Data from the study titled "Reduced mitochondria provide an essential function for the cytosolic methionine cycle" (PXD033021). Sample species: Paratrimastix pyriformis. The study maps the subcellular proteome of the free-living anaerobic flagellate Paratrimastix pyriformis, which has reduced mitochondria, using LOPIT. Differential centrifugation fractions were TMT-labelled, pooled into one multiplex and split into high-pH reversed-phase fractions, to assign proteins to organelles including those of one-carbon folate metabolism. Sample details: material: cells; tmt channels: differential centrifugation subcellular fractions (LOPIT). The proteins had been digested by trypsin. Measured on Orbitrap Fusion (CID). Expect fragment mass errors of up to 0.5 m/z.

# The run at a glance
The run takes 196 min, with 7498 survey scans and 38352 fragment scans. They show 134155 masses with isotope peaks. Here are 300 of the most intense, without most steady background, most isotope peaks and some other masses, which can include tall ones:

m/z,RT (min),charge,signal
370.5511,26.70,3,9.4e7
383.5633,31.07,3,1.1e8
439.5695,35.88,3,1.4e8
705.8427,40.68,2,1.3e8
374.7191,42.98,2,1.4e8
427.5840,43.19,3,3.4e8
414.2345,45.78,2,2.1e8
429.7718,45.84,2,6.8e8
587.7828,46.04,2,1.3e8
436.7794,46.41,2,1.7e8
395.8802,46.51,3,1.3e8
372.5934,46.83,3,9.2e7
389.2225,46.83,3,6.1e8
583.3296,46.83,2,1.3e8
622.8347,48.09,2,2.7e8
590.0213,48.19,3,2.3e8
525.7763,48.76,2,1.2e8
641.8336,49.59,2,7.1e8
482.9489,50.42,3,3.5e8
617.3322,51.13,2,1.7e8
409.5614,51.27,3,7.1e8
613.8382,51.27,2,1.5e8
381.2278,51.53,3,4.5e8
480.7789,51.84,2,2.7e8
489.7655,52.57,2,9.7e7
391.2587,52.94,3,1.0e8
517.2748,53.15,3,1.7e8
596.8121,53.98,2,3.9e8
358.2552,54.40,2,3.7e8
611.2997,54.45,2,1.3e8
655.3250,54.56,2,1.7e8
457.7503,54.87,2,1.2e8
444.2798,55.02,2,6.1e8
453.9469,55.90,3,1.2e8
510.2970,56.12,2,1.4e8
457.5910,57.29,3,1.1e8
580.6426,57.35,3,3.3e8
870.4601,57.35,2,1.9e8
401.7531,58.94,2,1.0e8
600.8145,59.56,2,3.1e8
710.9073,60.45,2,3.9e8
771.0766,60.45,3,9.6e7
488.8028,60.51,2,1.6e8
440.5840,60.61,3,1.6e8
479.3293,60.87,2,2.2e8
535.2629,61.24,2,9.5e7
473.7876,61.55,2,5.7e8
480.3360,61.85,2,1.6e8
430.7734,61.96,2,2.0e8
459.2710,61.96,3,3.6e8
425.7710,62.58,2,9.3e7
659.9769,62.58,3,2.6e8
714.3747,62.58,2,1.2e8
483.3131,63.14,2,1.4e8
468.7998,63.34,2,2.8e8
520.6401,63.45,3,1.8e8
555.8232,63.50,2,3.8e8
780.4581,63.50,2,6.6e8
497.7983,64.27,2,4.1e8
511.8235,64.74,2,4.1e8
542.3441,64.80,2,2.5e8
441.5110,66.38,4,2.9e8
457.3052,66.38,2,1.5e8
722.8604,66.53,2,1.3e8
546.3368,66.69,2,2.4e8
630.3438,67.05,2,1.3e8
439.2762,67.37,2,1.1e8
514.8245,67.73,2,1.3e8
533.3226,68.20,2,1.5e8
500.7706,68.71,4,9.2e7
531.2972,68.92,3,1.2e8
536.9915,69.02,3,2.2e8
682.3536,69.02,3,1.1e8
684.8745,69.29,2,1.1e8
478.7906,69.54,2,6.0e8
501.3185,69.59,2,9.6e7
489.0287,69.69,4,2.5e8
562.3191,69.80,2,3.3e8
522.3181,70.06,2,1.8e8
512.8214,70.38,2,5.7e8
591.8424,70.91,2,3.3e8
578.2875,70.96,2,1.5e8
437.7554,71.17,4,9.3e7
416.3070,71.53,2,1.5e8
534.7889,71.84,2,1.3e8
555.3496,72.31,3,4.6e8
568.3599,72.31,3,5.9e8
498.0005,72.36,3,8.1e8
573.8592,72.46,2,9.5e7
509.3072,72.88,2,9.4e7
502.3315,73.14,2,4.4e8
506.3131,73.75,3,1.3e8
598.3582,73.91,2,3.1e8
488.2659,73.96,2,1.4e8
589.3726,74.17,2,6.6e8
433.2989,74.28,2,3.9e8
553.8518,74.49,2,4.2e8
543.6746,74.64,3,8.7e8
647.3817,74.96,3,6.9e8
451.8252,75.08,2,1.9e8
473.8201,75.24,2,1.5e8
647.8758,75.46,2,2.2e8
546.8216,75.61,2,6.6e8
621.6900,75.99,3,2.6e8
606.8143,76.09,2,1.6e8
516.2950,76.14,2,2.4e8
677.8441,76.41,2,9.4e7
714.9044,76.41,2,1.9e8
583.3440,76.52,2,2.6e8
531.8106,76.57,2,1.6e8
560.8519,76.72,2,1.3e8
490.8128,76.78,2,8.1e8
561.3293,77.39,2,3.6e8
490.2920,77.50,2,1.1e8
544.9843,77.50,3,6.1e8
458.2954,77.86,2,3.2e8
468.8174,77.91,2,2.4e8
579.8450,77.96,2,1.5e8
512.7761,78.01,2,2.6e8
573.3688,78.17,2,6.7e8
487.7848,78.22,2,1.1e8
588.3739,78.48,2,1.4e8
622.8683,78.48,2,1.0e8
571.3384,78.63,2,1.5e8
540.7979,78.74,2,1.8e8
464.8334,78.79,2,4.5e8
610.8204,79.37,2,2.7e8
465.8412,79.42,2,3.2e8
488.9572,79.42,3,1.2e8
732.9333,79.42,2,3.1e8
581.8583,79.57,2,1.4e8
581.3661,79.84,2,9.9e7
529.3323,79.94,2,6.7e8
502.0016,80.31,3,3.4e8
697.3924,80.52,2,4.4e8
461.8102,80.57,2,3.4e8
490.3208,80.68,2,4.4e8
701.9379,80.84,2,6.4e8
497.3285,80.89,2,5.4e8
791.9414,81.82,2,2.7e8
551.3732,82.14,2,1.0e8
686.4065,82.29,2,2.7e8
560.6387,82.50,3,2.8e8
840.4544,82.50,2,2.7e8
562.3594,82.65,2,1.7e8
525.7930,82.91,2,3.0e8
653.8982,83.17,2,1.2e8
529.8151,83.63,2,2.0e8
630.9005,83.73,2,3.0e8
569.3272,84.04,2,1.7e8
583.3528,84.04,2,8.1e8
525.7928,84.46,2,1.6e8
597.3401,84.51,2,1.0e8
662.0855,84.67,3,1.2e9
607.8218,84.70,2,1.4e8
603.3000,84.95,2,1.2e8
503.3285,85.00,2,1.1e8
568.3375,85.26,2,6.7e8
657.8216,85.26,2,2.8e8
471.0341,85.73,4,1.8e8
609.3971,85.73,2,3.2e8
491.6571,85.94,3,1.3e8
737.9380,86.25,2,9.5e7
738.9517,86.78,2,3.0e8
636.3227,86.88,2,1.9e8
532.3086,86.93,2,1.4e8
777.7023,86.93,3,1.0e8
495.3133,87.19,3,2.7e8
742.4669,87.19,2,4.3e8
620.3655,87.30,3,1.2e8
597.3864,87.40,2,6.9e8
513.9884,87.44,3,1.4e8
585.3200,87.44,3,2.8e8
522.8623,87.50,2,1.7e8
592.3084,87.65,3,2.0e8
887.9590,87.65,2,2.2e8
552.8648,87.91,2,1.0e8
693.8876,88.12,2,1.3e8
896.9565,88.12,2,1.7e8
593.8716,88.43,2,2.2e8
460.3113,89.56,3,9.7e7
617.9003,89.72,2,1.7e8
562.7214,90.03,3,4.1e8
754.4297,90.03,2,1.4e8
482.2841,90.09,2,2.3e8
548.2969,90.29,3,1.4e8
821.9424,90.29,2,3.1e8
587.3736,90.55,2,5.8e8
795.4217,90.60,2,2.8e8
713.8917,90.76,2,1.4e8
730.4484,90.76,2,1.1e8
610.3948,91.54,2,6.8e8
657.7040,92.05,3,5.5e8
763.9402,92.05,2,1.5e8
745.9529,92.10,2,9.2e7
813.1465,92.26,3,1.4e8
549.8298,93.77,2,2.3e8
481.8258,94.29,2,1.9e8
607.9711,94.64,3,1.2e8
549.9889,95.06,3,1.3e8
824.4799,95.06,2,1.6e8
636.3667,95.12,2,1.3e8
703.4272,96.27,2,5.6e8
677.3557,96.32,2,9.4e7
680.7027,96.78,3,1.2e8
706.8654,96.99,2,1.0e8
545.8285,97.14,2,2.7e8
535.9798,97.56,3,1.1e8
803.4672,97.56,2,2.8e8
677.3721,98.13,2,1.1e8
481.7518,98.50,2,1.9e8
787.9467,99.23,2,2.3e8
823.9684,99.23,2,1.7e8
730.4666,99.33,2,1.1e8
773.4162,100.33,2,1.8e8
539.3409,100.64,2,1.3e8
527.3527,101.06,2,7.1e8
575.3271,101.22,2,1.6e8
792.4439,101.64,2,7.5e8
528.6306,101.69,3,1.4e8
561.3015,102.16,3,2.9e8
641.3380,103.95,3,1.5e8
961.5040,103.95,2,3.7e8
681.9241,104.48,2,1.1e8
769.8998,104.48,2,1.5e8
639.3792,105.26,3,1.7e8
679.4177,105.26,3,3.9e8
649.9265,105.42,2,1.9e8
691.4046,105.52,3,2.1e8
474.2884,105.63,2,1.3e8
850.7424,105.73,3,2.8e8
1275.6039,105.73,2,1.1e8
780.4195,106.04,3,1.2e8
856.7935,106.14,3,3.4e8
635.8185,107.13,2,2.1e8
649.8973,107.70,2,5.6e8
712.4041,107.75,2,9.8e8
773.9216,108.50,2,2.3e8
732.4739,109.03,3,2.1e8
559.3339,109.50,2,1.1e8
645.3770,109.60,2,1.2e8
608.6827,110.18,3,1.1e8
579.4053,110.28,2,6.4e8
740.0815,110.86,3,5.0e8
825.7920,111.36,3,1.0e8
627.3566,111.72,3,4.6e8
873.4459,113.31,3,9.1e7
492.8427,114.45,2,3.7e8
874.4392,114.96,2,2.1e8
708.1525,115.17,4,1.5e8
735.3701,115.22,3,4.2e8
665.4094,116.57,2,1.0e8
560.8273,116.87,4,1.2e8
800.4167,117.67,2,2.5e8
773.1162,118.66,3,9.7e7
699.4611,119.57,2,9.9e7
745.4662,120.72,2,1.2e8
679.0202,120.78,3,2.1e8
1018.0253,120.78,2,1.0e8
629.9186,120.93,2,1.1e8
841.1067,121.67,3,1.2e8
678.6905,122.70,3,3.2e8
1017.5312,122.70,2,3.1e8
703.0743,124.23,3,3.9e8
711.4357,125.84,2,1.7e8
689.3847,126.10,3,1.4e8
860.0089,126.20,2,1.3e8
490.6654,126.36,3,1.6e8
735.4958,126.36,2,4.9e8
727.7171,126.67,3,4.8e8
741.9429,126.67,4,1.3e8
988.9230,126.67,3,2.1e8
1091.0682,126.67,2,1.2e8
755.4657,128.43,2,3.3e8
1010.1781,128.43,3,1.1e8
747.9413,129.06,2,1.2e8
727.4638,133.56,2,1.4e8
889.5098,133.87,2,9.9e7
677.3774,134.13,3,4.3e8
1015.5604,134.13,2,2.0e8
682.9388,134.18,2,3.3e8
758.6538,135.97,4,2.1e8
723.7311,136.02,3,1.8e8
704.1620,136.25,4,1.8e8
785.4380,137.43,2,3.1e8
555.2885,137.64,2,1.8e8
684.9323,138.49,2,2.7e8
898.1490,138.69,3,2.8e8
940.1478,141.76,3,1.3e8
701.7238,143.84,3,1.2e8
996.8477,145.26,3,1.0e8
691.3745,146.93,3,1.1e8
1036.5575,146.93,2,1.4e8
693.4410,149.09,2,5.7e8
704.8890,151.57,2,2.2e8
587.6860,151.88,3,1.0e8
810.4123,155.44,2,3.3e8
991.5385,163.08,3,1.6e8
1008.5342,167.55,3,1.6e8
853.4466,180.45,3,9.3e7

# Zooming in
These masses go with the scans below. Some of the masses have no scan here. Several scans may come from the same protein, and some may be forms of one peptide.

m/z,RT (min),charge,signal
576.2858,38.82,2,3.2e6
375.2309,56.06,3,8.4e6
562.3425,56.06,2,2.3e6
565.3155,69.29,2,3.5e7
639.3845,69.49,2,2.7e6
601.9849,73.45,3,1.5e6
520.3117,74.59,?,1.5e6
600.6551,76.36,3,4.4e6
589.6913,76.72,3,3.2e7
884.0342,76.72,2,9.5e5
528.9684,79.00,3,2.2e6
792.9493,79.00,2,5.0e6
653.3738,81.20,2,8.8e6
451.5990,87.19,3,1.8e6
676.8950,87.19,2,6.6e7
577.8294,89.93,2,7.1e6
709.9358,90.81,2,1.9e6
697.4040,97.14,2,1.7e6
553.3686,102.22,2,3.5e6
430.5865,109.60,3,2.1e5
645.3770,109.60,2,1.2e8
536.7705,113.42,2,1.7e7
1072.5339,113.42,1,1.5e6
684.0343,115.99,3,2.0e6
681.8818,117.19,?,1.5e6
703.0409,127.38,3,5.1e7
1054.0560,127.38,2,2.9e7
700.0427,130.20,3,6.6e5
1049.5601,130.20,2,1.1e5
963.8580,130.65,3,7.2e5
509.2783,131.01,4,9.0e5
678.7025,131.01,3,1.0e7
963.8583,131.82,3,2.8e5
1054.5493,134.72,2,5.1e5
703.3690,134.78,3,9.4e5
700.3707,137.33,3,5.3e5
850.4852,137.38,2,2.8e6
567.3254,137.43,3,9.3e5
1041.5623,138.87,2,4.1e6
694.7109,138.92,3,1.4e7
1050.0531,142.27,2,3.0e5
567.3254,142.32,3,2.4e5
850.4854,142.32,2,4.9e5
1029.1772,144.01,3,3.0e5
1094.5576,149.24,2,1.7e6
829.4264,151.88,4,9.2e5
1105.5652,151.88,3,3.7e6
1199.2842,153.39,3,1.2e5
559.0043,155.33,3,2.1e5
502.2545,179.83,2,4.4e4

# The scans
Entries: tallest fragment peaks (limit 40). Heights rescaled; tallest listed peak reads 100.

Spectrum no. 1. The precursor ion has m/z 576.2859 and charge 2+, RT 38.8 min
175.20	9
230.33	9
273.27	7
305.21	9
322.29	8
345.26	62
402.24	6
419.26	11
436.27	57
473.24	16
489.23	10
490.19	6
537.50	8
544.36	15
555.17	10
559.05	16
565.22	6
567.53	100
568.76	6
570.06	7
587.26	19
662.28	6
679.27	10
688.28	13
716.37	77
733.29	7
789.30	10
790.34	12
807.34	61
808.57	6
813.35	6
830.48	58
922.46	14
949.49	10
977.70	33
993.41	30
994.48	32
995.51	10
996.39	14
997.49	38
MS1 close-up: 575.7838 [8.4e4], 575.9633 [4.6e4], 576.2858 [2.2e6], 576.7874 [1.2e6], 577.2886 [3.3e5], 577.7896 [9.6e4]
Peak labels:
175.20 → y1
322.29 → y2
436.27 → y3
565.22 → y4
679.27 → y5
807.34 → y6
345.26 → b1
473.24 → b2
587.26 → b3
716.37 → b4
830.48 → b5
977.70 → b6
305.21 → y2-17
419.26 → y3-17
662.28 → y5-17
789.30 → y6-18
790.34 → y6-17
570.06 → b3-17
813.35 → b5-17
688.28 → a4
949.49 → a6
567.53 → parent-18^2
Call: (tmt)-DQNENFR (prob. 0.99)
Protein: MRH domain-containing protein (PAPYR_9911, A0ABQ8UCW2)

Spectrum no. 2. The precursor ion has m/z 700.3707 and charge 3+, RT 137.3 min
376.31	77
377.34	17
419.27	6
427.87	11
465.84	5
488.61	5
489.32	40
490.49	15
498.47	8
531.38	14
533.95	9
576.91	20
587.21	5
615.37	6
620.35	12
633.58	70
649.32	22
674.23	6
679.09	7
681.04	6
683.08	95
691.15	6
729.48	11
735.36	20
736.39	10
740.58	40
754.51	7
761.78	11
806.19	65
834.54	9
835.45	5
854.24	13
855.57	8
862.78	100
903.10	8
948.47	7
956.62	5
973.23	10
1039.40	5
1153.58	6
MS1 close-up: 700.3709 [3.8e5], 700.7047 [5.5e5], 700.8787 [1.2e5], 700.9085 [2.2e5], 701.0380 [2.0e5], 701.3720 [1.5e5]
Peak labels:
376.31 → y1
489.32 → y2
735.36 → y4
834.54 → y5
1039.40 → b8
576.91 → b9^2
633.58 → b10^2
683.08 → b11^2
806.19 → b13^2
862.78 → b14^2
649.32 → a5
620.35 → y3 or b4
740.58 → y11^2 or b12^2
490.49 → y2 iso1
736.39 → y4 iso1
835.45 → y5 iso1
Call: (tmt)-M(ox)AN(deam)GGTTC(cam)ILVDMLK(tmt) (prob. 0.85)
Protein: Citrate lyase alpha chain (PAPYR_9652, A0ABQ8U7X2)

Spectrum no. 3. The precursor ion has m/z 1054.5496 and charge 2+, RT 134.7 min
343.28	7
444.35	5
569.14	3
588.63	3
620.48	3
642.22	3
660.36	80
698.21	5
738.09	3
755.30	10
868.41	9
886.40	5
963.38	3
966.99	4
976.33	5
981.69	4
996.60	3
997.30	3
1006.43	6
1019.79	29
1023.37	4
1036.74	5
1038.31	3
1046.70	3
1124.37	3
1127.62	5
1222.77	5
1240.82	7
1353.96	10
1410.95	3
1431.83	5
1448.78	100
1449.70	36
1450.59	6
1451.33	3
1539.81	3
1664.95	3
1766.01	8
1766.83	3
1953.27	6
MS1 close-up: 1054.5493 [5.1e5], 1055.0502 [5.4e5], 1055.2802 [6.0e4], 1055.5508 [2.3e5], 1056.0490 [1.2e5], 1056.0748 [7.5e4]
Peak labels:
569.14 → y4
698.21 → y5
755.30 → y6
868.41 → y7
981.69 → y8
1448.78 → y12
1664.95 → y14
1766.01 → y15
343.28 → b1
444.35 → b2
660.36 → b4
886.40 → b6
1127.62 → b8
1240.82 → b9
1353.96 → b10
1410.95 → b11
1539.81 → b12
963.38 → y8-18
1431.83 → y12-17
642.22 → b4-18
996.60 → b7-18
1449.70 → y12 iso1
1766.83 → y15 iso1
Call: (tmt)-LTTDPQ(deam)QLLIGEYC(cam)AR (prob. 0.95)
Protein: Citrate lyase alpha chain (PAPYR_9652, A0ABQ8U7X2)

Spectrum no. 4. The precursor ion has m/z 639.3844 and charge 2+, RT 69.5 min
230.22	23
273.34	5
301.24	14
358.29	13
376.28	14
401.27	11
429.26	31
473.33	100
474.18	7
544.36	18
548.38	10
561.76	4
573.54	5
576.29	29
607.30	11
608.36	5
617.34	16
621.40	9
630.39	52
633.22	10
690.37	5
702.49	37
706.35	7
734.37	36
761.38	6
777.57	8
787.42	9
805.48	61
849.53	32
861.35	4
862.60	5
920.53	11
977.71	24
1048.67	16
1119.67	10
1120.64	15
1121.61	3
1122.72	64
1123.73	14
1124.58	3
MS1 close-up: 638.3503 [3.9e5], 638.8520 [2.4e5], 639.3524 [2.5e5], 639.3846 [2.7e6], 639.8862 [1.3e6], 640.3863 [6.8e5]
Peak labels:
376.28 → y1
473.33 → y2
544.36 → y3
702.49 → y5
849.53 → y6
920.53 → y7
977.71 → y8
301.24 → b1
429.26 → b3
576.29 → b4
633.22 → b5
734.37 → b6
805.48 → b7
787.42 → b7-18
273.34 → a1
401.27 → a3
548.38 → a4
706.35 → a6
358.29 → b2 or y1-18
630.39 → parent-18^2
474.18 → y2 iso1
Call: (tmt)-AGAFGTAPK(tmt) (prob. 0.99)
Protein: Citrate lyase alpha chain (PAPYR_9652, A0ABQ8U7X2)

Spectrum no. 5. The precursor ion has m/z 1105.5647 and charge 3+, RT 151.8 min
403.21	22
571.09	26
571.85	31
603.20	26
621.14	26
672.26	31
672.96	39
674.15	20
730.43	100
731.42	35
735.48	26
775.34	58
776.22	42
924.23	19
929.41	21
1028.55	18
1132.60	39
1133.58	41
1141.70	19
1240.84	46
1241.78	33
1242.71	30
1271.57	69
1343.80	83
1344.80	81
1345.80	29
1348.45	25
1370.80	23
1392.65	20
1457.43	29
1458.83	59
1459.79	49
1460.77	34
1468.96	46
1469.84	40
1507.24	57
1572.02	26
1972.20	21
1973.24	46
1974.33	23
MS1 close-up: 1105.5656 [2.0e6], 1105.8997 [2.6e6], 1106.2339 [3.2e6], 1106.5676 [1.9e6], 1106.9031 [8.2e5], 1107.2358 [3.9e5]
Peak labels:
403.21 → y3
603.20 → y5
775.34 → y7
1132.60 → y10
1343.80 → y12
1458.83 → y13
1572.02 → y14
924.23 → y16^2
730.43 → b5
1028.55 → b8
1141.70 → b9
1240.84 → b10
621.14 → b10^2
1468.96 → b12
929.41 → b15^2
1972.20 → b16
1392.65 → b24^2
731.42 → b5 iso1
1241.78 → b10 iso1
1344.80 → y12 iso1
1459.79 → y13 iso1
1469.84 → b12 iso1
Call: (tmt)-ITTGQPSNLVEVDC(cam)LDPNPFITAAEVER (prob. 0.90)
Protein: Citrate lyase alpha chain (PAPYR_9652, A0ABQ8U7X2)

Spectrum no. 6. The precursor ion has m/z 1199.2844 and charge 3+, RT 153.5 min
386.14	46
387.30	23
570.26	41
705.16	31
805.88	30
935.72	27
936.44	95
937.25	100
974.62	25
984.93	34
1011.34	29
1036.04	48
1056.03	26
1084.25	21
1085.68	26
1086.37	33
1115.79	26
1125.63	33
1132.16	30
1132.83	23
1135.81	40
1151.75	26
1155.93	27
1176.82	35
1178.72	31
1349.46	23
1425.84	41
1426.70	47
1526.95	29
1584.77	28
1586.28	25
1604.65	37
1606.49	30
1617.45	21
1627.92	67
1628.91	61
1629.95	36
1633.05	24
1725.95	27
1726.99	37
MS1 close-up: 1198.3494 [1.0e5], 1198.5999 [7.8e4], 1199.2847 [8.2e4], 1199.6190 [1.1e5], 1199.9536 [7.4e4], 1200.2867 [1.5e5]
Peak labels: none
Call: unknown

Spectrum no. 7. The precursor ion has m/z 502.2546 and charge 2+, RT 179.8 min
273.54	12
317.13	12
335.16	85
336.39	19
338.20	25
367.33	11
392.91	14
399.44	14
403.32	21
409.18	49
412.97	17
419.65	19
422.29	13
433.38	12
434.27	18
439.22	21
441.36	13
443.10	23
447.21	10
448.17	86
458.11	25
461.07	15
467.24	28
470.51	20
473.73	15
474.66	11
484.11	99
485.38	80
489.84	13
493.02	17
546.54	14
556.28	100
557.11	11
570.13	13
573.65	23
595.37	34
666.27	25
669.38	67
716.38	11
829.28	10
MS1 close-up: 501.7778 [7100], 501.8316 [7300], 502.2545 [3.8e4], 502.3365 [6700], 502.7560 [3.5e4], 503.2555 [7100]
Peak labels: none
Call: unknown

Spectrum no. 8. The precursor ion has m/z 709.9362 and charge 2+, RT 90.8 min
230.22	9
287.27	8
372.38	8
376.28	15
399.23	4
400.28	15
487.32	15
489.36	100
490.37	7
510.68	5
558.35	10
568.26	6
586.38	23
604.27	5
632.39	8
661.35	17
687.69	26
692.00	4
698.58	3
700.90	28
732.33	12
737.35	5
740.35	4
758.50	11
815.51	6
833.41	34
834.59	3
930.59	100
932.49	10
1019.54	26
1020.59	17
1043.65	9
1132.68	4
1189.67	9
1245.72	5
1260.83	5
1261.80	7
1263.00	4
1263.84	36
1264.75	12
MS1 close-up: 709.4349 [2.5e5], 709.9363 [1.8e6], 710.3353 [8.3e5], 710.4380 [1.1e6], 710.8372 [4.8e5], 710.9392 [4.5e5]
Peak labels:
376.28 → y1
489.36 → y2
604.27 → y3
661.35 → y4
732.33 → y5
833.41 → y6
932.49 → y7
1019.54 → y8
510.68 → y8^2
1132.68 → y9
287.27 → b1
400.28 → b2
487.32 → b3
586.38 → b4
758.50 → b6
930.59 → b8
1043.65 → b9
568.26 → b4-18
740.35 → b6-18
372.38 → a2
558.35 → a4
700.90 → parent-18^2
490.37 → y2 iso1
834.59 → y6 iso1
1020.59 → y8 iso1
Call: (tmt)-GISVTAGDLK(tmt) (prob. 0.99)
Protein: Citrate lyase alpha chain (PAPYR_9652, A0ABQ8U7X2)

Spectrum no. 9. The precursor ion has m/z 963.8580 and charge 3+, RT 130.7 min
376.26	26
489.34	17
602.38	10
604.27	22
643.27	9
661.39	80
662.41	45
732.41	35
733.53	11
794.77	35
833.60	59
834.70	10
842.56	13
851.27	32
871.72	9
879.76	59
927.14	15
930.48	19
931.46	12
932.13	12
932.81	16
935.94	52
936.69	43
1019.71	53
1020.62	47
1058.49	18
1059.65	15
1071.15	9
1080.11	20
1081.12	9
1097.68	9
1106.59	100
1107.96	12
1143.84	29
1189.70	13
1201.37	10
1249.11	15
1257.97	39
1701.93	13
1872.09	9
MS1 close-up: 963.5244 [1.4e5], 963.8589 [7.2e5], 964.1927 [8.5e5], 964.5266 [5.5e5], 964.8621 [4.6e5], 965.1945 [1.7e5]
Compared with scan 8, the neutral mass is about 1470.69 Da heavier. The peaks in common include that scan's y1, y2, y3, y4, y5, y6 and y8.
Peak labels:
376.26 → y1
489.34 → y2
604.27 → y3
661.39 → y4
732.41 → y5
833.60 → y6
1019.71 → y8
1189.70 → y10
602.38 → b4
930.48 → b7
1058.49 → b8
794.77 → b14^2
851.27 → b15^2
879.76 → b16^2
935.94 → b17^2
1143.84 → b22^2
1201.37 → b23^2
1257.97 → b24^2
927.14 → b17-18^2
1249.11 → b24-18^2 or b24-17^2
662.41 → y4 iso1
733.53 → y5 iso1
834.70 → y6 iso1
931.46 → b7 iso1
1059.65 → b8 iso1
Call: (tmt)-DGTVTNIQTGANDALGISVTAGDLK(tmt) (prob. 0.99)
Protein: Citrate lyase alpha chain (PAPYR_9652, A0ABQ8U7X2)

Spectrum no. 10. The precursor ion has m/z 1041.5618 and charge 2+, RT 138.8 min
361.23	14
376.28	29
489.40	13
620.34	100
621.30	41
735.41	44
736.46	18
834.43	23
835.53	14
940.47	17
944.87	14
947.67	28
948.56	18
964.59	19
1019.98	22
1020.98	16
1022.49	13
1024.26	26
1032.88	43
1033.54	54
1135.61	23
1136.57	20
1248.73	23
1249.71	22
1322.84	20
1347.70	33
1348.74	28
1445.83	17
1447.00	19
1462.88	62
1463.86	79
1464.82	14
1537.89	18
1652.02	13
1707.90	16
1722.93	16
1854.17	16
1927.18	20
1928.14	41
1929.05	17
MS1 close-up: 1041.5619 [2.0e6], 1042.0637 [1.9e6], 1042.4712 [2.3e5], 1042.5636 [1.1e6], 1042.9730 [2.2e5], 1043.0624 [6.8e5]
Against scan 2, the neutral mass is about 16.98 Da lighter. Recurring here: scan 2's y1, y2, y4 and y5. Moved by the same mass: scan 2's b8 to 1022.49.
Peak labels:
376.28 → y1
489.40 → y2
620.34 → y3
735.41 → y4
834.43 → y5
947.67 → y6
361.23 → b1
1022.49 → b8
1135.61 → b9
1248.73 → b10
1347.70 → b11
1462.88 → b12
1445.83 → b12-17
1032.88 → parent-18^2
1033.54 → parent-17^2
621.30 → y3 iso1
736.46 → y4 iso1
835.53 → y5 iso1
948.56 → y6 iso1
1136.57 → b9 iso1
1249.71 → b10 iso1
1348.74 → b11 iso1
Call: (tmt)-MANGGTTC(cam)ILVDMLK(tmt) (prob. 0.99)
Protein: Citrate lyase alpha chain (PAPYR_9652, A0ABQ8U7X2)

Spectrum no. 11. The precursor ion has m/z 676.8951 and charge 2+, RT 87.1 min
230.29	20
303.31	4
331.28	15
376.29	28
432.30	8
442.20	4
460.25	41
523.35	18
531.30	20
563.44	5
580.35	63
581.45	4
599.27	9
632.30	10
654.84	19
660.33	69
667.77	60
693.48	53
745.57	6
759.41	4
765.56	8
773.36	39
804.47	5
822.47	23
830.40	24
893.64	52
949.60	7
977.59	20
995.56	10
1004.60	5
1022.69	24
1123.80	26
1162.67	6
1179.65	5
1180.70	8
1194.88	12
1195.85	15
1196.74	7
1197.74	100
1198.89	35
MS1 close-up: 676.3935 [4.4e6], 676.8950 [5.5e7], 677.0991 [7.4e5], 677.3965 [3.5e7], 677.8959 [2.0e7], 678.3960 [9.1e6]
Peak labels:
376.29 → y1
523.35 → y2
580.35 → y3
693.48 → y4
822.47 → y5
893.64 → y6
1022.69 → y7
331.28 → b1
460.25 → b2
531.30 → b3
660.33 → b4
773.36 → b5
830.40 → b6
977.59 → b7
563.44 → y3-17
804.47 → y5-18
1004.60 → y7-18
442.20 → b2-18
303.31 → a1
432.30 → a2
632.30 → a4
745.57 → a5
949.60 → a7
667.77 → parent-18^2
581.45 → y3 iso1
Call: (tmt)-TEAELGFK(tmt) (prob. 0.99)
Protein: Citrate lyase alpha chain (PAPYR_9652, A0ABQ8U7X2)

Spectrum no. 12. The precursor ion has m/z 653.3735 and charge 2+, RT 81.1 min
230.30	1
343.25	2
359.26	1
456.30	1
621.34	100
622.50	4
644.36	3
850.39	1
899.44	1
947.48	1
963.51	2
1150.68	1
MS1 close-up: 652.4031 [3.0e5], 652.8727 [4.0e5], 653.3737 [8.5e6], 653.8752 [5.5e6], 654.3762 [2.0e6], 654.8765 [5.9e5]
Peak labels:
359.26 → y3
850.39 → y8
963.51 → y9
343.25 → b1
456.30 → b2
947.48 → b7
644.36 → parent-18^2
Call: (tmt)-IIGSM(ox)AEALR (prob. 0.90)
Protein: Citrate lyase alpha chain (PAPYR_9652, A0ABQ8U7X2)

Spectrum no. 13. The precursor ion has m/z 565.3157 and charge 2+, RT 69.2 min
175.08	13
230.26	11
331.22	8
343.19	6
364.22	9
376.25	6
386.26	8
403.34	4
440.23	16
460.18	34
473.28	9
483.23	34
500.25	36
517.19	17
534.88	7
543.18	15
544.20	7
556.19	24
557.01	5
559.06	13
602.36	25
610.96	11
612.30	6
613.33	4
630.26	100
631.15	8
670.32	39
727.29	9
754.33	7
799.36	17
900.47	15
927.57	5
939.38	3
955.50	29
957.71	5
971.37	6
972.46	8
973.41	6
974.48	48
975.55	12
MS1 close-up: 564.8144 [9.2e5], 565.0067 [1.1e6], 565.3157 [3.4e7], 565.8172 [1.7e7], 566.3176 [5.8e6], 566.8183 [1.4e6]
Peak labels:
175.08 → y1
403.34 → y3
500.25 → y4
670.32 → y6
799.36 → y7
331.22 → b1
460.18 → b2
517.19 → b3
630.26 → b4
727.29 → b5
955.50 → b7
386.26 → y3-17
483.23 → y4-17
612.30 → b4-18
602.36 → a4
927.57 → a7
556.19 → parent-18^2
631.15 → b4 iso1
Call: (tmt)-TEGLPPMR (prob. 0.99)
Protein: Citrate lyase alpha chain (PAPYR_9652, A0ABQ8U7X2)

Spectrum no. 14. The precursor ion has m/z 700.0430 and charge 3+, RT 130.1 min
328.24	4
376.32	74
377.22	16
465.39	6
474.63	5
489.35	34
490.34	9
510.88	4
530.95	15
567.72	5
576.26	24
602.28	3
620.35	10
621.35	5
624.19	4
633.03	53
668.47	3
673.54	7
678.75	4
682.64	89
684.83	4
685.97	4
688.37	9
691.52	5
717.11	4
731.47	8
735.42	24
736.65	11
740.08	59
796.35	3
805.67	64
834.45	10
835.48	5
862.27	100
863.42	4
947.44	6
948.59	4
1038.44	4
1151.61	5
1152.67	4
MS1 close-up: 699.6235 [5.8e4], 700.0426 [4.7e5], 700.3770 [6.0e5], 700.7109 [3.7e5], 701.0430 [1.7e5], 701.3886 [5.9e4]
Relative to scan 2, the neutral mass is about 0.98 Da lighter. The peaks in common include that scan's b11^2, y1, y2, y4 and y5.
Peak labels:
376.32 → y1
489.35 → y2
620.35 → y3
735.42 → y4
834.45 → y5
947.44 → y6
530.95 → y7^2
1038.44 → b8
1151.61 → b9
576.26 → b9^2
633.03 → b10^2
682.64 → b11^2
740.08 → b12^2
805.67 → b13^2
862.27 → b14^2
510.88 → b8-18^2
673.54 → b11-18^2
796.35 → b13-18^2
490.34 → y2 iso1
621.35 → y3 iso1
835.48 → y5 iso1
948.59 → y6 iso1
1152.67 → b9 iso1
Call: (tmt)-M(ox)ANGGTTC(cam)ILVDMLK(tmt) (prob. 0.99)
Protein: Citrate lyase alpha chain (PAPYR_9652, A0ABQ8U7X2)

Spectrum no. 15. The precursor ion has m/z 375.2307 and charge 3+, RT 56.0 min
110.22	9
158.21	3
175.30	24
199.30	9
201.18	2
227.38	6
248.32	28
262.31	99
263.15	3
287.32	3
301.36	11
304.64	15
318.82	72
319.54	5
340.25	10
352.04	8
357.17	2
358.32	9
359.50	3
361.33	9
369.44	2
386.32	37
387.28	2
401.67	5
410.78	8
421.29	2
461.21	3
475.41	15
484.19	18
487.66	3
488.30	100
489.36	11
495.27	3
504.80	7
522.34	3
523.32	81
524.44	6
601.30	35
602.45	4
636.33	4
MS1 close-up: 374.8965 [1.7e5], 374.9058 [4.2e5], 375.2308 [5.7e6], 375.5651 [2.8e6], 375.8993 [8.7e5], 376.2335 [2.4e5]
Peak labels:
175.30 → y1
488.30 → y4
601.30 → y5
301.36 → y5^2
287.32 → b1
386.32 → b2
523.32 → b3
262.31 → b3^2
636.33 → b4
318.82 → b4^2
475.41 → b7^2
158.21 → y1-17
358.32 → a2
495.27 → a3
110.22 → imm H
387.28 → b2 iso1
489.36 → y4 iso1
524.44 → b3 iso1
602.45 → y5 iso1
Call: (tmt)-GVHLLAER (prob. 0.99)
Protein: cysteine desulfurase (PAPYR_904, A0ABQ8UT33)

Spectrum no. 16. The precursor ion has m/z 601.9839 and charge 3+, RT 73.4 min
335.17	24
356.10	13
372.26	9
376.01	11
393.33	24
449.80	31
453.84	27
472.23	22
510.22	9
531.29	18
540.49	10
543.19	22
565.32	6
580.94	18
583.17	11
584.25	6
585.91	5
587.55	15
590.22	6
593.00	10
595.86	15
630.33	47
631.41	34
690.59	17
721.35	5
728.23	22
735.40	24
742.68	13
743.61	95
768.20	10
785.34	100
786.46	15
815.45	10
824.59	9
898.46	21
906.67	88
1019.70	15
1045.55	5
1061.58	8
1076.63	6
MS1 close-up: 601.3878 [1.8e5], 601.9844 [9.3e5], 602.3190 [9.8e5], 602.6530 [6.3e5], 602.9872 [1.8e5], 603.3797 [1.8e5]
Peak labels:
335.17 → y2
472.23 → y3
543.19 → y4
728.23 → y6
785.34 → y7
393.33 → y7^2
898.46 → y8
449.80 → y8^2
1061.58 → y9
531.29 → y9^2
630.33 → b4
743.61 → b5
906.67 → b6
1019.70 → b7
510.22 → b7^2
1076.63 → b8
735.40 → b12^2
815.45 → b13^2
583.17 → y5-17
372.26 → a2 or b5^2
786.46 → y7 iso1
Call: (tmt)-AVTEIYLGQGAHC(cam)R (prob. 0.99)
Protein: cysteine desulfurase (PAPYR_904, A0ABQ8UT33)

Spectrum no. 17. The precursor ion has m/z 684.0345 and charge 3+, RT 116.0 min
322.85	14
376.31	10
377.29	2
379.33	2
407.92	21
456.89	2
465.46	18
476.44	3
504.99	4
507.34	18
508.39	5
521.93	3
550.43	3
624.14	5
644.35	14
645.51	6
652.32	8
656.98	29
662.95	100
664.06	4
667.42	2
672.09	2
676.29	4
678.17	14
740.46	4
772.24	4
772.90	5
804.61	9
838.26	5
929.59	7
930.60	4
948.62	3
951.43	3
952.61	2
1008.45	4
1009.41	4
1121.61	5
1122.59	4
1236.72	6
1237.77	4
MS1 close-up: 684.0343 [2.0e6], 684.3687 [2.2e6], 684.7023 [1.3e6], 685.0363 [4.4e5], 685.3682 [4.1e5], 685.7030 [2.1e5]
Peak labels:
376.31 → y1
507.34 → y2
644.35 → y3
322.85 → y3^2
379.33 → y4^2
407.92 → y5^2
929.59 → y6
465.46 → y6^2
521.93 → y7^2
550.43 → y8^2
624.14 → y9^2
676.29 → b4
804.61 → b5
951.43 → b6
1008.45 → b7
504.99 → b7^2
1121.61 → b8
1236.72 → b9
838.26 → b13^2
740.46 → y4-17
678.17 → parent-18^3
377.29 → y1 iso1
508.39 → y2 iso1
645.51 → y3 iso1
930.60 → y6 iso1
1122.59 → b8 iso1
1237.77 → b9 iso1
Call: (tmt)-DM(ox)LAQFGLN(deam)GIHMK(tmt) (prob. 0.98)
Protein: Citrate lyase alpha chain (PAPYR_9652, A0ABQ8U7X2)

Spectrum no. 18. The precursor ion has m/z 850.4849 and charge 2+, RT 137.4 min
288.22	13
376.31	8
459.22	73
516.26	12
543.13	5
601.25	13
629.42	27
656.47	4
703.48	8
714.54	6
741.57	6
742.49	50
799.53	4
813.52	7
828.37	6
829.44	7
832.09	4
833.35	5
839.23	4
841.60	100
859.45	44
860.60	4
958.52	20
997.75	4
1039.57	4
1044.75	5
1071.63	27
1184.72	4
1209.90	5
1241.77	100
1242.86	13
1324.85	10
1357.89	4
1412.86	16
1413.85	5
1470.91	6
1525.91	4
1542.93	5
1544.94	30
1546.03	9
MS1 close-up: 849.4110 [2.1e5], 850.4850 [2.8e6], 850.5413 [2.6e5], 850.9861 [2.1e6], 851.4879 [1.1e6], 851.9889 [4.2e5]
Peak labels:
288.22 → y2
859.45 → y7
958.52 → y8
1071.63 → y9
1184.72 → y10
1241.77 → y11
459.22 → b3
516.26 → b4
629.42 → b5
742.49 → b6
1039.57 → b9
1412.86 → b12
1525.91 → b13
601.25 → a5
714.54 → a6
813.52 → a7
841.60 → parent-18^2
860.60 → y7 iso1
1242.86 → y11 iso1
Call: (tmt)-GGDGILVPTIMELR (prob. 0.99)
Protein: Citrate lyase alpha chain (PAPYR_9652, A0ABQ8U7X2)

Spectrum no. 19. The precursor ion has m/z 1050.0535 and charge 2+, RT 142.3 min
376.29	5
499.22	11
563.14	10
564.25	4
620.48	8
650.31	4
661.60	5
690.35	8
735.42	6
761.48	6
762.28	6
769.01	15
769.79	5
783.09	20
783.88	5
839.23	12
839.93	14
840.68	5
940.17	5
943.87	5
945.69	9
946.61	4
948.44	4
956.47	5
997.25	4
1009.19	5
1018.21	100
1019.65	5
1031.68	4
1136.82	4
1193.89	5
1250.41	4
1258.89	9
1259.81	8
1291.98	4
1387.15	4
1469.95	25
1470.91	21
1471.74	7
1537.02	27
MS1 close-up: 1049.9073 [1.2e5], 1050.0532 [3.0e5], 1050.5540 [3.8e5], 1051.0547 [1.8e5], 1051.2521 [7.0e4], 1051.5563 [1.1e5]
Peak labels:
376.29 → y1
735.42 → y4
661.60 → y9^2
1537.02 → y12
769.01 → y12^2
563.14 → b3
761.48 → b6-17
564.25 → b3 iso1
Call: (tmt)-M(ox)AN(deam)GGTTC(cam)ILVDMLK(tmt) (prob. 0.40)
Protein: Citrate lyase alpha chain (PAPYR_9652, A0ABQ8U7X2), if the peptide is right

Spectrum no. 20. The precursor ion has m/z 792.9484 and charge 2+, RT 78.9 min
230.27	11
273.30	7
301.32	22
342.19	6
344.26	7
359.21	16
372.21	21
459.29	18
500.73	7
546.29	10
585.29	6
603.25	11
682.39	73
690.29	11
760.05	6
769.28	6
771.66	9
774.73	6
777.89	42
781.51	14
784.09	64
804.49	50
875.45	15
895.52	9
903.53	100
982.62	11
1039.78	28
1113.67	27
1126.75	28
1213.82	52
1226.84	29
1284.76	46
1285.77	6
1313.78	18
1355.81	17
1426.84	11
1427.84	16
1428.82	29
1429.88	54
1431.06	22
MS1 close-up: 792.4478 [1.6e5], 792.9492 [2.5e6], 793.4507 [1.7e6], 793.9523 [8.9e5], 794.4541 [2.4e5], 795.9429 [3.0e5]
Peak labels:
359.21 → y3
682.39 → y6
781.51 → y7
895.52 → y8
982.62 → y9
1039.78 → y10
1126.75 → y11
1213.82 → y12
1284.76 → y13
301.32 → b1
372.21 → b2
459.29 → b3
546.29 → b4
603.25 → b5
690.29 → b6
804.49 → b7
903.53 → b8
1113.67 → b10
1226.84 → b11
1313.78 → b12
342.19 → y3-17
273.30 → a1
344.26 → a2
875.45 → a8
784.09 → parent-18^2
Call: (tmt)-AASSGSNVPLISPR (prob. 0.99)
Protein: cysteine desulfurase (PAPYR_904, A0ABQ8UT33)

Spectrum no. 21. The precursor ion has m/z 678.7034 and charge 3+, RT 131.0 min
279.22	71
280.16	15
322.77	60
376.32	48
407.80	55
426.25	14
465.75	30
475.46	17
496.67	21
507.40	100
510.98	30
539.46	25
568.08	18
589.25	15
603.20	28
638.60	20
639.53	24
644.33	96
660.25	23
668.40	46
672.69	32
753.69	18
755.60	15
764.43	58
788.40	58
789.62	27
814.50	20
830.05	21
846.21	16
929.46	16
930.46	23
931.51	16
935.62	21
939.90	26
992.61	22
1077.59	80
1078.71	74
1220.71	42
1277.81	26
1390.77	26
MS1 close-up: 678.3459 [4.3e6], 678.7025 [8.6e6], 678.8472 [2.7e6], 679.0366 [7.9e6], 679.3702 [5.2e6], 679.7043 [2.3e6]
Relative to scan 17, the neutral mass is about 15.99 Da lighter. Shared peaks include that scan's y1, y2, y3, y3^2, y5^2 and y6. Moved by the same mass, divided by the ion's charge: scan 17's b4 to 660.25, b5 to 788.40, b6 to 935.62, b7 to 992.61, b7^2 to 496.67.
Peak labels:
376.32 → y1
507.40 → y2
644.33 → y3
322.77 → y3^2
814.50 → y5
407.80 → y5^2
929.46 → y6
589.25 → b3
660.25 → b4
788.40 → b5
935.62 → b6
992.61 → b7
496.67 → b7^2
1220.71 → b9
1277.81 → b10
639.53 → b10^2
1390.77 → b11
764.43 → b12^2
830.05 → b13^2
755.60 → b12-18^2
672.69 → parent-18^3
Call: (tmt)-DMLAQFGLN(deam)GIHMK(tmt) (prob. 0.99)
Protein: Citrate lyase alpha chain (PAPYR_9652, A0ABQ8U7X2)

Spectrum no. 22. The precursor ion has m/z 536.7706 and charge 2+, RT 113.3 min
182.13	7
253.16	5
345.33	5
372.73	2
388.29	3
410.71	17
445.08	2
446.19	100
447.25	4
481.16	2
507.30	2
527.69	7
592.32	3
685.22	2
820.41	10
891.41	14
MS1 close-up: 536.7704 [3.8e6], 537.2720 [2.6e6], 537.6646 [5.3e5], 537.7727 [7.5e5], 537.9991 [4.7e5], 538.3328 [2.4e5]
Peak labels:
182.13 → y1
253.16 → y2
481.16 → y4
388.29 → b2
592.32 → b4
820.41 → b6
891.41 → b7
507.30 → a3
527.69 → parent-18^2
Call: (tmt)-SAFGPMAY (prob. 0.99)
Protein: Citrate lyase alpha chain (PAPYR_9652, A0ABQ8U7X2)

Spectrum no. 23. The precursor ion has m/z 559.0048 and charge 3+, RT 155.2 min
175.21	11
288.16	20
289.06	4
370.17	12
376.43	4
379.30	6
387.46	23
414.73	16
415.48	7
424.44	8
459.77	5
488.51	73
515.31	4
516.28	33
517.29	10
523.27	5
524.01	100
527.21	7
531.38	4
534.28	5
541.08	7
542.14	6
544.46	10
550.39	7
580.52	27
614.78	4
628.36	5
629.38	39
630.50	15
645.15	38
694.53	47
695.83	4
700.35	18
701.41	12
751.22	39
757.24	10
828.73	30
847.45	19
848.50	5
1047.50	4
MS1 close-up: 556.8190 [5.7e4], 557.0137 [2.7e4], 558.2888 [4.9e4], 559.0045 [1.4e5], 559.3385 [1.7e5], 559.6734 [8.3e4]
Peak labels:
175.21 → y1
288.16 → y2
387.46 → y3
516.28 → y4
629.38 → y5
700.35 → y6
847.45 → y7
424.44 → y7^2
459.77 → y8^2
1047.50 → y9
527.21 → b3
628.36 → b4
757.24 → b5
414.73 → b6^2
488.51 → b7^2
524.01 → b8^2
580.52 → b9^2
645.15 → b10^2
694.53 → b11^2
751.22 → b12^2
370.17 → y3-17
517.29 → y4 iso1
630.50 → y5 iso1
848.50 → y7 iso1
Call: (tmt)-ALLTEAFALEVIR (prob. 0.99)
Protein: cysteine desulfurase (PAPYR_904, A0ABQ8UT33)

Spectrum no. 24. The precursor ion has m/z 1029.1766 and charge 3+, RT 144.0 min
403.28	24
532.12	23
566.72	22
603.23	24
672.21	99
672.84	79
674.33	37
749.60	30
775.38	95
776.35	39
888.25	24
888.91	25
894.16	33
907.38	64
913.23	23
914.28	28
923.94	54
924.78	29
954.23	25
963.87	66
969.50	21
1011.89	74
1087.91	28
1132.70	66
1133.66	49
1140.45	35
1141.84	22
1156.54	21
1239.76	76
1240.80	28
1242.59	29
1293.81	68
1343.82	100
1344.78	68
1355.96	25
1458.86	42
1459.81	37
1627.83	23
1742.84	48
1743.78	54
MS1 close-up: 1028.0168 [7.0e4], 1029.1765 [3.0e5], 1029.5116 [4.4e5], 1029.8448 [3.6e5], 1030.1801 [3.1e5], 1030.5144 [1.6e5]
Against scan 5, this peptide measures about 229.16 Da lighter. The peaks in common include that scan's y3, y5, y7, y10, y12, y13 and y16^2. Shifted by that mass: scan 5's b10 to 1011.89, b12 to 1239.76, b16 to 1742.84.
Peak labels:
403.28 → y3
532.12 → y4
603.23 → y5
674.33 → y6
775.38 → y7
1132.70 → y10
566.72 → y10^2
1343.82 → y12
1458.86 → y13
923.94 → y16^2
1087.91 → y19^2
1011.89 → b10
1140.45 → b11
1239.76 → b12
1627.83 → b15
1742.84 → b16
1156.54 → b21^2
1242.59 → b23^2
776.35 → y7 iso1
1133.66 → y10 iso1
1240.80 → b12 iso1
1344.78 → y12 iso1
1459.81 → y13 iso1
1743.78 → b16 iso1
Call: ITTGQPSNLVEVDC(cam)LDPNPFITAAEVER (prob. 0.90)
Protein: Citrate lyase alpha chain (PAPYR_9652, A0ABQ8U7X2)

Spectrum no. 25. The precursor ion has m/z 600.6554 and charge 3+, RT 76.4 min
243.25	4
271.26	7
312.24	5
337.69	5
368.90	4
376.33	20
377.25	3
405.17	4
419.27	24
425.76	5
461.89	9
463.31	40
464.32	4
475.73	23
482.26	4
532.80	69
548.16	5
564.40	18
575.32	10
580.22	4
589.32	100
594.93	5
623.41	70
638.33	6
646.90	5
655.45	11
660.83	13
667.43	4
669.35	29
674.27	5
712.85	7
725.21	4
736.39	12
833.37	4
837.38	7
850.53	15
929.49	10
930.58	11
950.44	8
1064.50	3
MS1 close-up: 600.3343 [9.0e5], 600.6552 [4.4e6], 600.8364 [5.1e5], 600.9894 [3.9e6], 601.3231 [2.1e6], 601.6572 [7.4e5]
Peak labels:
376.33 → y1
463.31 → y2
623.41 → y3
312.24 → y3^2
736.39 → y4
368.90 → y4^2
850.53 → y5
425.76 → y5^2
482.26 → y6^2
674.27 → b4
337.69 → b4^2
837.38 → b5
419.27 → b5^2
950.44 → b6
475.73 → b6^2
1064.50 → b7
532.80 → b7^2
589.32 → b8^2
669.35 → b9^2
712.85 → b10^2
594.93 → parent-18^3
377.25 → y1 iso1
464.32 → y2 iso1
Call: (tmt)-GHSYYLNLC(cam)SK(tmt) (prob. 0.99)
Protein: MRH domain-containing protein (PAPYR_9911, A0ABQ8UCW2)

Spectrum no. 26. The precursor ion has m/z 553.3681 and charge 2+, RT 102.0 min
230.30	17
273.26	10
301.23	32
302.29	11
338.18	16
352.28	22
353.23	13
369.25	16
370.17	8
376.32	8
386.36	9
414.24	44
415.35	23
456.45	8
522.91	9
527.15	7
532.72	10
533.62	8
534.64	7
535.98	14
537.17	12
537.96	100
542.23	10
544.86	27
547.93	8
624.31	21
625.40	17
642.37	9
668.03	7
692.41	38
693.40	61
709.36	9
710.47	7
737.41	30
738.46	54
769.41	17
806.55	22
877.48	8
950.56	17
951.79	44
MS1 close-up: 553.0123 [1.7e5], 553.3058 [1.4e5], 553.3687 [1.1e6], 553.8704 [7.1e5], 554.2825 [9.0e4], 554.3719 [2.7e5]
Peak labels:
369.25 → y3
692.41 → y6
301.23 → b1
414.24 → b2
624.31 → b4
737.41 → b5
273.26 → a1
386.36 → a2
806.55 → a6
Call: (tmt)-ALPLLPPR (prob. 0.95)
Protein: Citrate lyase alpha chain (PAPYR_9652, A0ABQ8U7X2)

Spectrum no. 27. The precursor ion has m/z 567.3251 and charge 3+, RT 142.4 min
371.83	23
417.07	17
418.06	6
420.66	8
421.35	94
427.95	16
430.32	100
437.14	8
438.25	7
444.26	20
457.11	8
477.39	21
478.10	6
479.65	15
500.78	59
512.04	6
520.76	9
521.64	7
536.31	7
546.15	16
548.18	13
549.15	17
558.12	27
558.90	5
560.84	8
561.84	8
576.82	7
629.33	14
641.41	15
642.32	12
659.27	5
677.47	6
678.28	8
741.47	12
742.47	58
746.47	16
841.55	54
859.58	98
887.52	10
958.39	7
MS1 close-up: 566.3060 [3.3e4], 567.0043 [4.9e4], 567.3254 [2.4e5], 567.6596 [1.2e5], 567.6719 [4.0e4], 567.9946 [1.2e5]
Same neutral mass as scan 18, in a different charge state, but 5 min later. Shared peaks include that scan's b5, b6, y7 and y8.
Peak labels:
417.07 → y3
548.18 → y4
859.58 → y7
430.32 → y7^2
958.39 → y8
479.65 → y8^2
536.31 → y9^2
629.33 → b5
742.47 → b6
841.55 → b7
421.35 → b7^2
520.76 → b9^2
576.82 → b10^2
418.06 → y3 iso1
Call: (tmt)-GGDGILVPTIMELR (prob. 0.90)
Protein: Citrate lyase alpha chain (PAPYR_9652, A0ABQ8U7X2)

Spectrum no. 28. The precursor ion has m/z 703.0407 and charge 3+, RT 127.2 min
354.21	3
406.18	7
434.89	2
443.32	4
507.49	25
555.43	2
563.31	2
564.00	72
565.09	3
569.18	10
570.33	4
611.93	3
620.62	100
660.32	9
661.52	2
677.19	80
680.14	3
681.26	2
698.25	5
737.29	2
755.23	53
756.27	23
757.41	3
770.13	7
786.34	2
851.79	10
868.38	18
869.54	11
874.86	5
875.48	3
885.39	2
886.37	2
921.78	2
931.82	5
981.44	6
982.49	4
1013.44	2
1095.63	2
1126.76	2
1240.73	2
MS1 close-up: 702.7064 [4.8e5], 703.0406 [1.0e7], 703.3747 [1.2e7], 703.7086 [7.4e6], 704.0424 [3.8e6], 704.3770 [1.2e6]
Compared with scan 3, the neutral mass is about 0.98 Da lighter. The peaks in common include scan 3's b4, y4, y5, y6, y7 and y8.
Peak labels:
406.18 → y3
569.18 → y4
698.25 → y5
755.23 → y6
868.38 → y7
981.44 → y8
660.32 → b4
757.41 → b5
885.39 → b6
1013.44 → b7
507.49 → b7^2
564.00 → b8^2
620.62 → b9^2
677.19 → b10^2
770.13 → b12^2
851.79 → b13^2
570.33 → y4 iso1
661.52 → b4 iso1
756.27 → y6 iso1
869.54 → y7 iso1
982.49 → y8 iso1
Call: (tmt)-LTTDPQQLLIGEYC(cam)AR (prob. 0.99)
Protein: Citrate lyase alpha chain (PAPYR_9652, A0ABQ8U7X2)

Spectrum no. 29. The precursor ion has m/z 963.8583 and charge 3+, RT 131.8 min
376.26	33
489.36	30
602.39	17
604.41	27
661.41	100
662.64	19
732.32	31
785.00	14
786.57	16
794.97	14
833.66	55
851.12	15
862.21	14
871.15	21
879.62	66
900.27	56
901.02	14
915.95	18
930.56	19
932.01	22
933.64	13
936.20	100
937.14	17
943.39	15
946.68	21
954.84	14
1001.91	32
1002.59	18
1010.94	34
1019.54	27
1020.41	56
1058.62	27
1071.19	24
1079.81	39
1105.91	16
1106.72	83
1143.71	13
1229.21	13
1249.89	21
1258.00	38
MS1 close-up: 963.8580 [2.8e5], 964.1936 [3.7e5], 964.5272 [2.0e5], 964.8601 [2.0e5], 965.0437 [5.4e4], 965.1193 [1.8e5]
Same precursor as scan 9. Shared peaks include scan 9's b24^2, y1, y2, y3, y4, y5, y6 and y8.
Peak labels:
376.26 → y1
489.36 → y2
604.41 → y3
661.41 → y4
732.32 → y5
833.66 → y6
1019.54 → y8
602.39 → b4
930.56 → b7
1058.62 → b8
851.12 → b15^2
879.62 → b16^2
936.20 → b17^2
1079.81 → b20^2
1143.71 → b22^2
1258.00 → b24^2
1002.59 → y8-17
Call: (tmt)-DGTVTNIQTGANDALGISVTAGDLK(tmt) (prob. 0.90)
Protein: Citrate lyase alpha chain (PAPYR_9652, A0ABQ8U7X2)

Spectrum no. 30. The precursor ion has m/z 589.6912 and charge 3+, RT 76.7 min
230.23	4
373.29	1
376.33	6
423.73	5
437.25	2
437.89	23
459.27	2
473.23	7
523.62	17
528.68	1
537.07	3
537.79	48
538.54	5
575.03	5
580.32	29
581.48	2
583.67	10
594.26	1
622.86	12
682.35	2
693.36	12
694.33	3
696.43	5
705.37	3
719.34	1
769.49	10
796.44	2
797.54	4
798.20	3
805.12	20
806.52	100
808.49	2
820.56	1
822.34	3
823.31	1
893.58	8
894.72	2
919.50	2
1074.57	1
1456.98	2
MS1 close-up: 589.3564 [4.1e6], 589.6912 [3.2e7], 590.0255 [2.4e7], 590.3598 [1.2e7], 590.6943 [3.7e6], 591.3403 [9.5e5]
Against scan 11, this peptide measures about 414.28 Da heavier. Shared peaks include scan 11's y1, y2, y3, y4, y5 and y6. Shifted by that mass: scan 11's b4 to 1074.57 (b6 here).
Peak labels:
376.33 → y1
523.62 → y2
580.32 → y3
693.36 → y4
822.34 → y5
893.58 → y6
437.89 → b4^2
473.23 → b5^2
1074.57 → b6
537.79 → b6^2
622.86 → b8^2
696.43 → b9^2
583.67 → parent-18^3
581.48 → y3 iso1
694.33 → y4 iso1
823.31 → y5 iso1
894.72 → y6 iso1
Call: (tmt)-GK(tmt)TEAELGFK(tmt) (prob. 0.99)
Protein: Citrate lyase alpha chain (PAPYR_9652, A0ABQ8U7X2)

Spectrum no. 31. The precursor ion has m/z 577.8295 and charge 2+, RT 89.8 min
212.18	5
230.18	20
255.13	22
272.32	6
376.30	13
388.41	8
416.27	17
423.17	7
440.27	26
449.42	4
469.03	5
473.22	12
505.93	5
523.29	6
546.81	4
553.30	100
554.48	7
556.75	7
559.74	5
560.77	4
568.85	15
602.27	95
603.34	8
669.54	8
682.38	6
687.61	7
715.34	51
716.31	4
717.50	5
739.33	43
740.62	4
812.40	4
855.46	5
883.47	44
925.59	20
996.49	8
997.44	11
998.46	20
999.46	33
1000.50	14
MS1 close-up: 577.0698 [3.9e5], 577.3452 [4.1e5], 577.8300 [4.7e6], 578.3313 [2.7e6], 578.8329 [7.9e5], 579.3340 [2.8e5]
Peak labels:
272.32 → y2
440.27 → y4
553.30 → y5
682.38 → y6
739.33 → y7
416.27 → b1
473.22 → b2
602.27 → b3
715.34 → b4
812.40 → b5
883.47 → b6
255.13 → y2-17
423.17 → y4-17
855.46 → a6
568.85 → parent-18^2
554.48 → y5 iso1
603.34 → b3 iso1
716.31 → b4 iso1
Call: (tmt)-WGEIPAPR (prob. 0.99)
Protein: cysteine desulfurase (PAPYR_904, A0ABQ8UT33)

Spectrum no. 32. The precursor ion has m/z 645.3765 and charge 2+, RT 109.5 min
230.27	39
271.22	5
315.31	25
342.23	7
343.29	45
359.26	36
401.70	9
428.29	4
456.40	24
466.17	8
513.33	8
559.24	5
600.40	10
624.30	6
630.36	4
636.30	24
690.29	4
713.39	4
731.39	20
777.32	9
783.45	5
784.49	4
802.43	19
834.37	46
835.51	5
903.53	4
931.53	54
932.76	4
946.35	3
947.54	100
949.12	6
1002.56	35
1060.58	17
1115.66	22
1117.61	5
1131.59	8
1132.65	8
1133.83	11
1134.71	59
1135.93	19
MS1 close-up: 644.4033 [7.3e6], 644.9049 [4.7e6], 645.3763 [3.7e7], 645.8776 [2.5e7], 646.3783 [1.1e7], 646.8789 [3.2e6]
Compared with scan 12, this peptide measures about 15.99 Da lighter. Recurring here: scan 12's b1, b2 and y3. Moved by the same mass: scan 12's b7 to 931.53, y8 to 834.37, y9 to 947.54.
Peak labels:
359.26 → y3
559.24 → y5
690.29 → y6
777.32 → y7
834.37 → y8
947.54 → y9
343.29 → b1
456.40 → b2
513.33 → b3
600.40 → b4
731.39 → b5
802.43 → b6
931.53 → b7
1002.56 → b8
1115.66 → b9
271.22 → y2-17
342.23 → y3-17
713.39 → b5-18
315.31 → a1
428.29 → a2
903.53 → a7
636.30 → parent-18^2
835.51 → y8 iso1
Call: (tmt)-IIGSMAEALR (prob. 0.99)
Protein: Citrate lyase alpha chain (PAPYR_9652, A0ABQ8U7X2)

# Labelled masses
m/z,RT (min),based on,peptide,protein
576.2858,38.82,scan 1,(tmt)-DQNENFR,MRH domain-containing protein (A0ABQ8UCW2)
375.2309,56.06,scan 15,(tmt)-GVHLLAER,cysteine desulfurase (A0ABQ8UT33)
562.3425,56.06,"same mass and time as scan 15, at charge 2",(tmt)-GVHLLAER,cysteine desulfurase (A0ABQ8UT33)
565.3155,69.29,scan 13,(tmt)-TEGLPPMR,Citrate lyase alpha chain (A0ABQ8U7X2)
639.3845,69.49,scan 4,(tmt)-AGAFGTAPK(tmt),Citrate lyase alpha chain (A0ABQ8U7X2)
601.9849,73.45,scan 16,(tmt)-AVTEIYLGQGAHC(cam)R,cysteine desulfurase (A0ABQ8UT33)
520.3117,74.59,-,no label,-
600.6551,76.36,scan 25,(tmt)-GHSYYLNLC(cam)SK(tmt),MRH domain-containing protein (A0ABQ8UCW2)
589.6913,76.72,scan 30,(tmt)-GK(tmt)TEAELGFK(tmt),Citrate lyase alpha chain (A0ABQ8U7X2)
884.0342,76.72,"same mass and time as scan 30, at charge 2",(tmt)-GK(tmt)TEAELGFK(tmt),Citrate lyase alpha chain (A0ABQ8U7X2)
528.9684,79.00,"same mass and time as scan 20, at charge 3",(tmt)-AASSGSNVPLISPR,cysteine desulfurase (A0ABQ8UT33)
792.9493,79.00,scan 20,(tmt)-AASSGSNVPLISPR,cysteine desulfurase (A0ABQ8UT33)
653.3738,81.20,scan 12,(tmt)-IIGSM(ox)AEALR,Citrate lyase alpha chain (A0ABQ8U7X2)
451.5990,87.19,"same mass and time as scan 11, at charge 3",(tmt)-TEAELGFK(tmt),Citrate lyase alpha chain (A0ABQ8U7X2)
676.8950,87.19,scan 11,(tmt)-TEAELGFK(tmt),Citrate lyase alpha chain (A0ABQ8U7X2)
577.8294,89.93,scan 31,(tmt)-WGEIPAPR,cysteine desulfurase (A0ABQ8UT33)
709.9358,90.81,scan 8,(tmt)-GISVTAGDLK(tmt),Citrate lyase alpha chain (A0ABQ8U7X2)
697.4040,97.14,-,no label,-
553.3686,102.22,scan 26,(tmt)-ALPLLPPR,Citrate lyase alpha chain (A0ABQ8U7X2)
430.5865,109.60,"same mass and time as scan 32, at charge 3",(tmt)-IIGSMAEALR,Citrate lyase alpha chain (A0ABQ8U7X2)
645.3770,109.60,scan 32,(tmt)-IIGSMAEALR,Citrate lyase alpha chain (A0ABQ8U7X2)
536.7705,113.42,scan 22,(tmt)-SAFGPMAY,Citrate lyase alpha chain (A0ABQ8U7X2)
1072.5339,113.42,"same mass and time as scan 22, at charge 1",(tmt)-SAFGPMAY,Citrate lyase alpha chain (A0ABQ8U7X2)
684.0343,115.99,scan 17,(tmt)-DM(ox)LAQFGLN(deam)GIHMK(tmt),Citrate lyase alpha chain (A0ABQ8U7X2)
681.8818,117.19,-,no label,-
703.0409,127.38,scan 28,(tmt)-LTTDPQQLLIGEYC(cam)AR,Citrate lyase alpha chain (A0ABQ8U7X2)
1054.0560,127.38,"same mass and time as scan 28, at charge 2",(tmt)-LTTDPQQLLIGEYC(cam)AR,Citrate lyase alpha chain (A0ABQ8U7X2)
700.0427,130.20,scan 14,(tmt)-M(ox)ANGGTTC(cam)ILVDMLK(tmt),Citrate lyase alpha chain (A0ABQ8U7X2)
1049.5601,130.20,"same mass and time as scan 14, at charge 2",(tmt)-M(ox)ANGGTTC(cam)ILVDMLK(tmt),Citrate lyase alpha chain (A0ABQ8U7X2)
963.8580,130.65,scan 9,(tmt)-DGTVTNIQTGANDALGISVTAGDLK(tmt),Citrate lyase alpha chain (A0ABQ8U7X2)
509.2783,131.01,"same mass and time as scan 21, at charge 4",(tmt)-DMLAQFGLN(deam)GIHMK(tmt),Citrate lyase alpha chain (A0ABQ8U7X2)
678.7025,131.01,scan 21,(tmt)-DMLAQFGLN(deam)GIHMK(tmt),Citrate lyase alpha chain (A0ABQ8U7X2)
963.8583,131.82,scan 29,(tmt)-DGTVTNIQTGANDALGISVTAGDLK(tmt),Citrate lyase alpha chain (A0ABQ8U7X2)
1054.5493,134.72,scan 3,(tmt)-LTTDPQ(deam)QLLIGEYC(cam)AR,Citrate lyase alpha chain (A0ABQ8U7X2)
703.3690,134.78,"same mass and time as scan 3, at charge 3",(tmt)-LTTDPQ(deam)QLLIGEYC(cam)AR,Citrate lyase alpha chain (A0ABQ8U7X2)
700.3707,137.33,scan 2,(tmt)-M(ox)AN(deam)GGTTC(cam)ILVDMLK(tmt),Citrate lyase alpha chain (A0ABQ8U7X2)
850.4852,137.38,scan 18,(tmt)-GGDGILVPTIMELR,Citrate lyase alpha chain (A0ABQ8U7X2)
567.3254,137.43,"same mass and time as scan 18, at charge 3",(tmt)-GGDGILVPTIMELR,Citrate lyase alpha chain (A0ABQ8U7X2)
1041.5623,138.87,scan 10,(tmt)-MANGGTTC(cam)ILVDMLK(tmt),Citrate lyase alpha chain (A0ABQ8U7X2)
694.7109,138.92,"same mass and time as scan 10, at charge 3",(tmt)-MANGGTTC(cam)ILVDMLK(tmt),Citrate lyase alpha chain (A0ABQ8U7X2)
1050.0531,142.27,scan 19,(tmt)-M(ox)AN(deam)GGTTC(cam)ILVDMLK(tmt) (only a guess),"Citrate lyase alpha chain (A0ABQ8U7X2), if the peptide is right"
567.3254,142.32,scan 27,(tmt)-GGDGILVPTIMELR,Citrate lyase alpha chain (A0ABQ8U7X2)
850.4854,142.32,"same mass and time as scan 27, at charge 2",(tmt)-GGDGILVPTIMELR,Citrate lyase alpha chain (A0ABQ8U7X2)
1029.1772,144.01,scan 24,ITTGQPSNLVEVDC(cam)LDPNPFITAAEVER,Citrate lyase alpha chain (A0ABQ8U7X2)
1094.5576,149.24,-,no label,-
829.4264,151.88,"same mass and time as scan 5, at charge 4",(tmt)-ITTGQPSNLVEVDC(cam)LDPNPFITAAEVER,Citrate lyase alpha chain (A0ABQ8U7X2)
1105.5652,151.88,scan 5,(tmt)-ITTGQPSNLVEVDC(cam)LDPNPFITAAEVER,Citrate lyase alpha chain (A0ABQ8U7X2)
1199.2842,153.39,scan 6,no label,-
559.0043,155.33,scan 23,(tmt)-ALLTEAFALEVIR,cysteine desulfurase (A0ABQ8UT33)
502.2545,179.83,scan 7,no label,-

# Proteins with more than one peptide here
- Scans 1 and 25: 2 peptides of MRH domain-containing protein (PAPYR_9911, A0ABQ8UCW2). These scans cover residues 10-20 and 247-253 of its 304 residues.
- Scans 2, 3, 4, 5, 8, 9, 10, 11, 12, 13, 14, 17, 18, 21, 22, 24, 26, 27, 28, 29, 30 and 32: 14 peptides of Citrate lyase alpha chain (PAPYR_9652, A0ABQ8U7X2). These scans cover residues 38-62, 68-77, 95-108, 135-159, 204-211, 266-281, 323-337, 481-490, 606-633 and 637-650 of its 1005 residues. Scan 19 may belong here too.
- Scans 15, 16, 20, 23 and 31: 5 peptides of cysteine desulfurase (PAPYR_904, A0ABQ8UT33). These scans cover residues 203-216, 249-256, 280-293, 517-529 and 651-658 of its 1246 residues.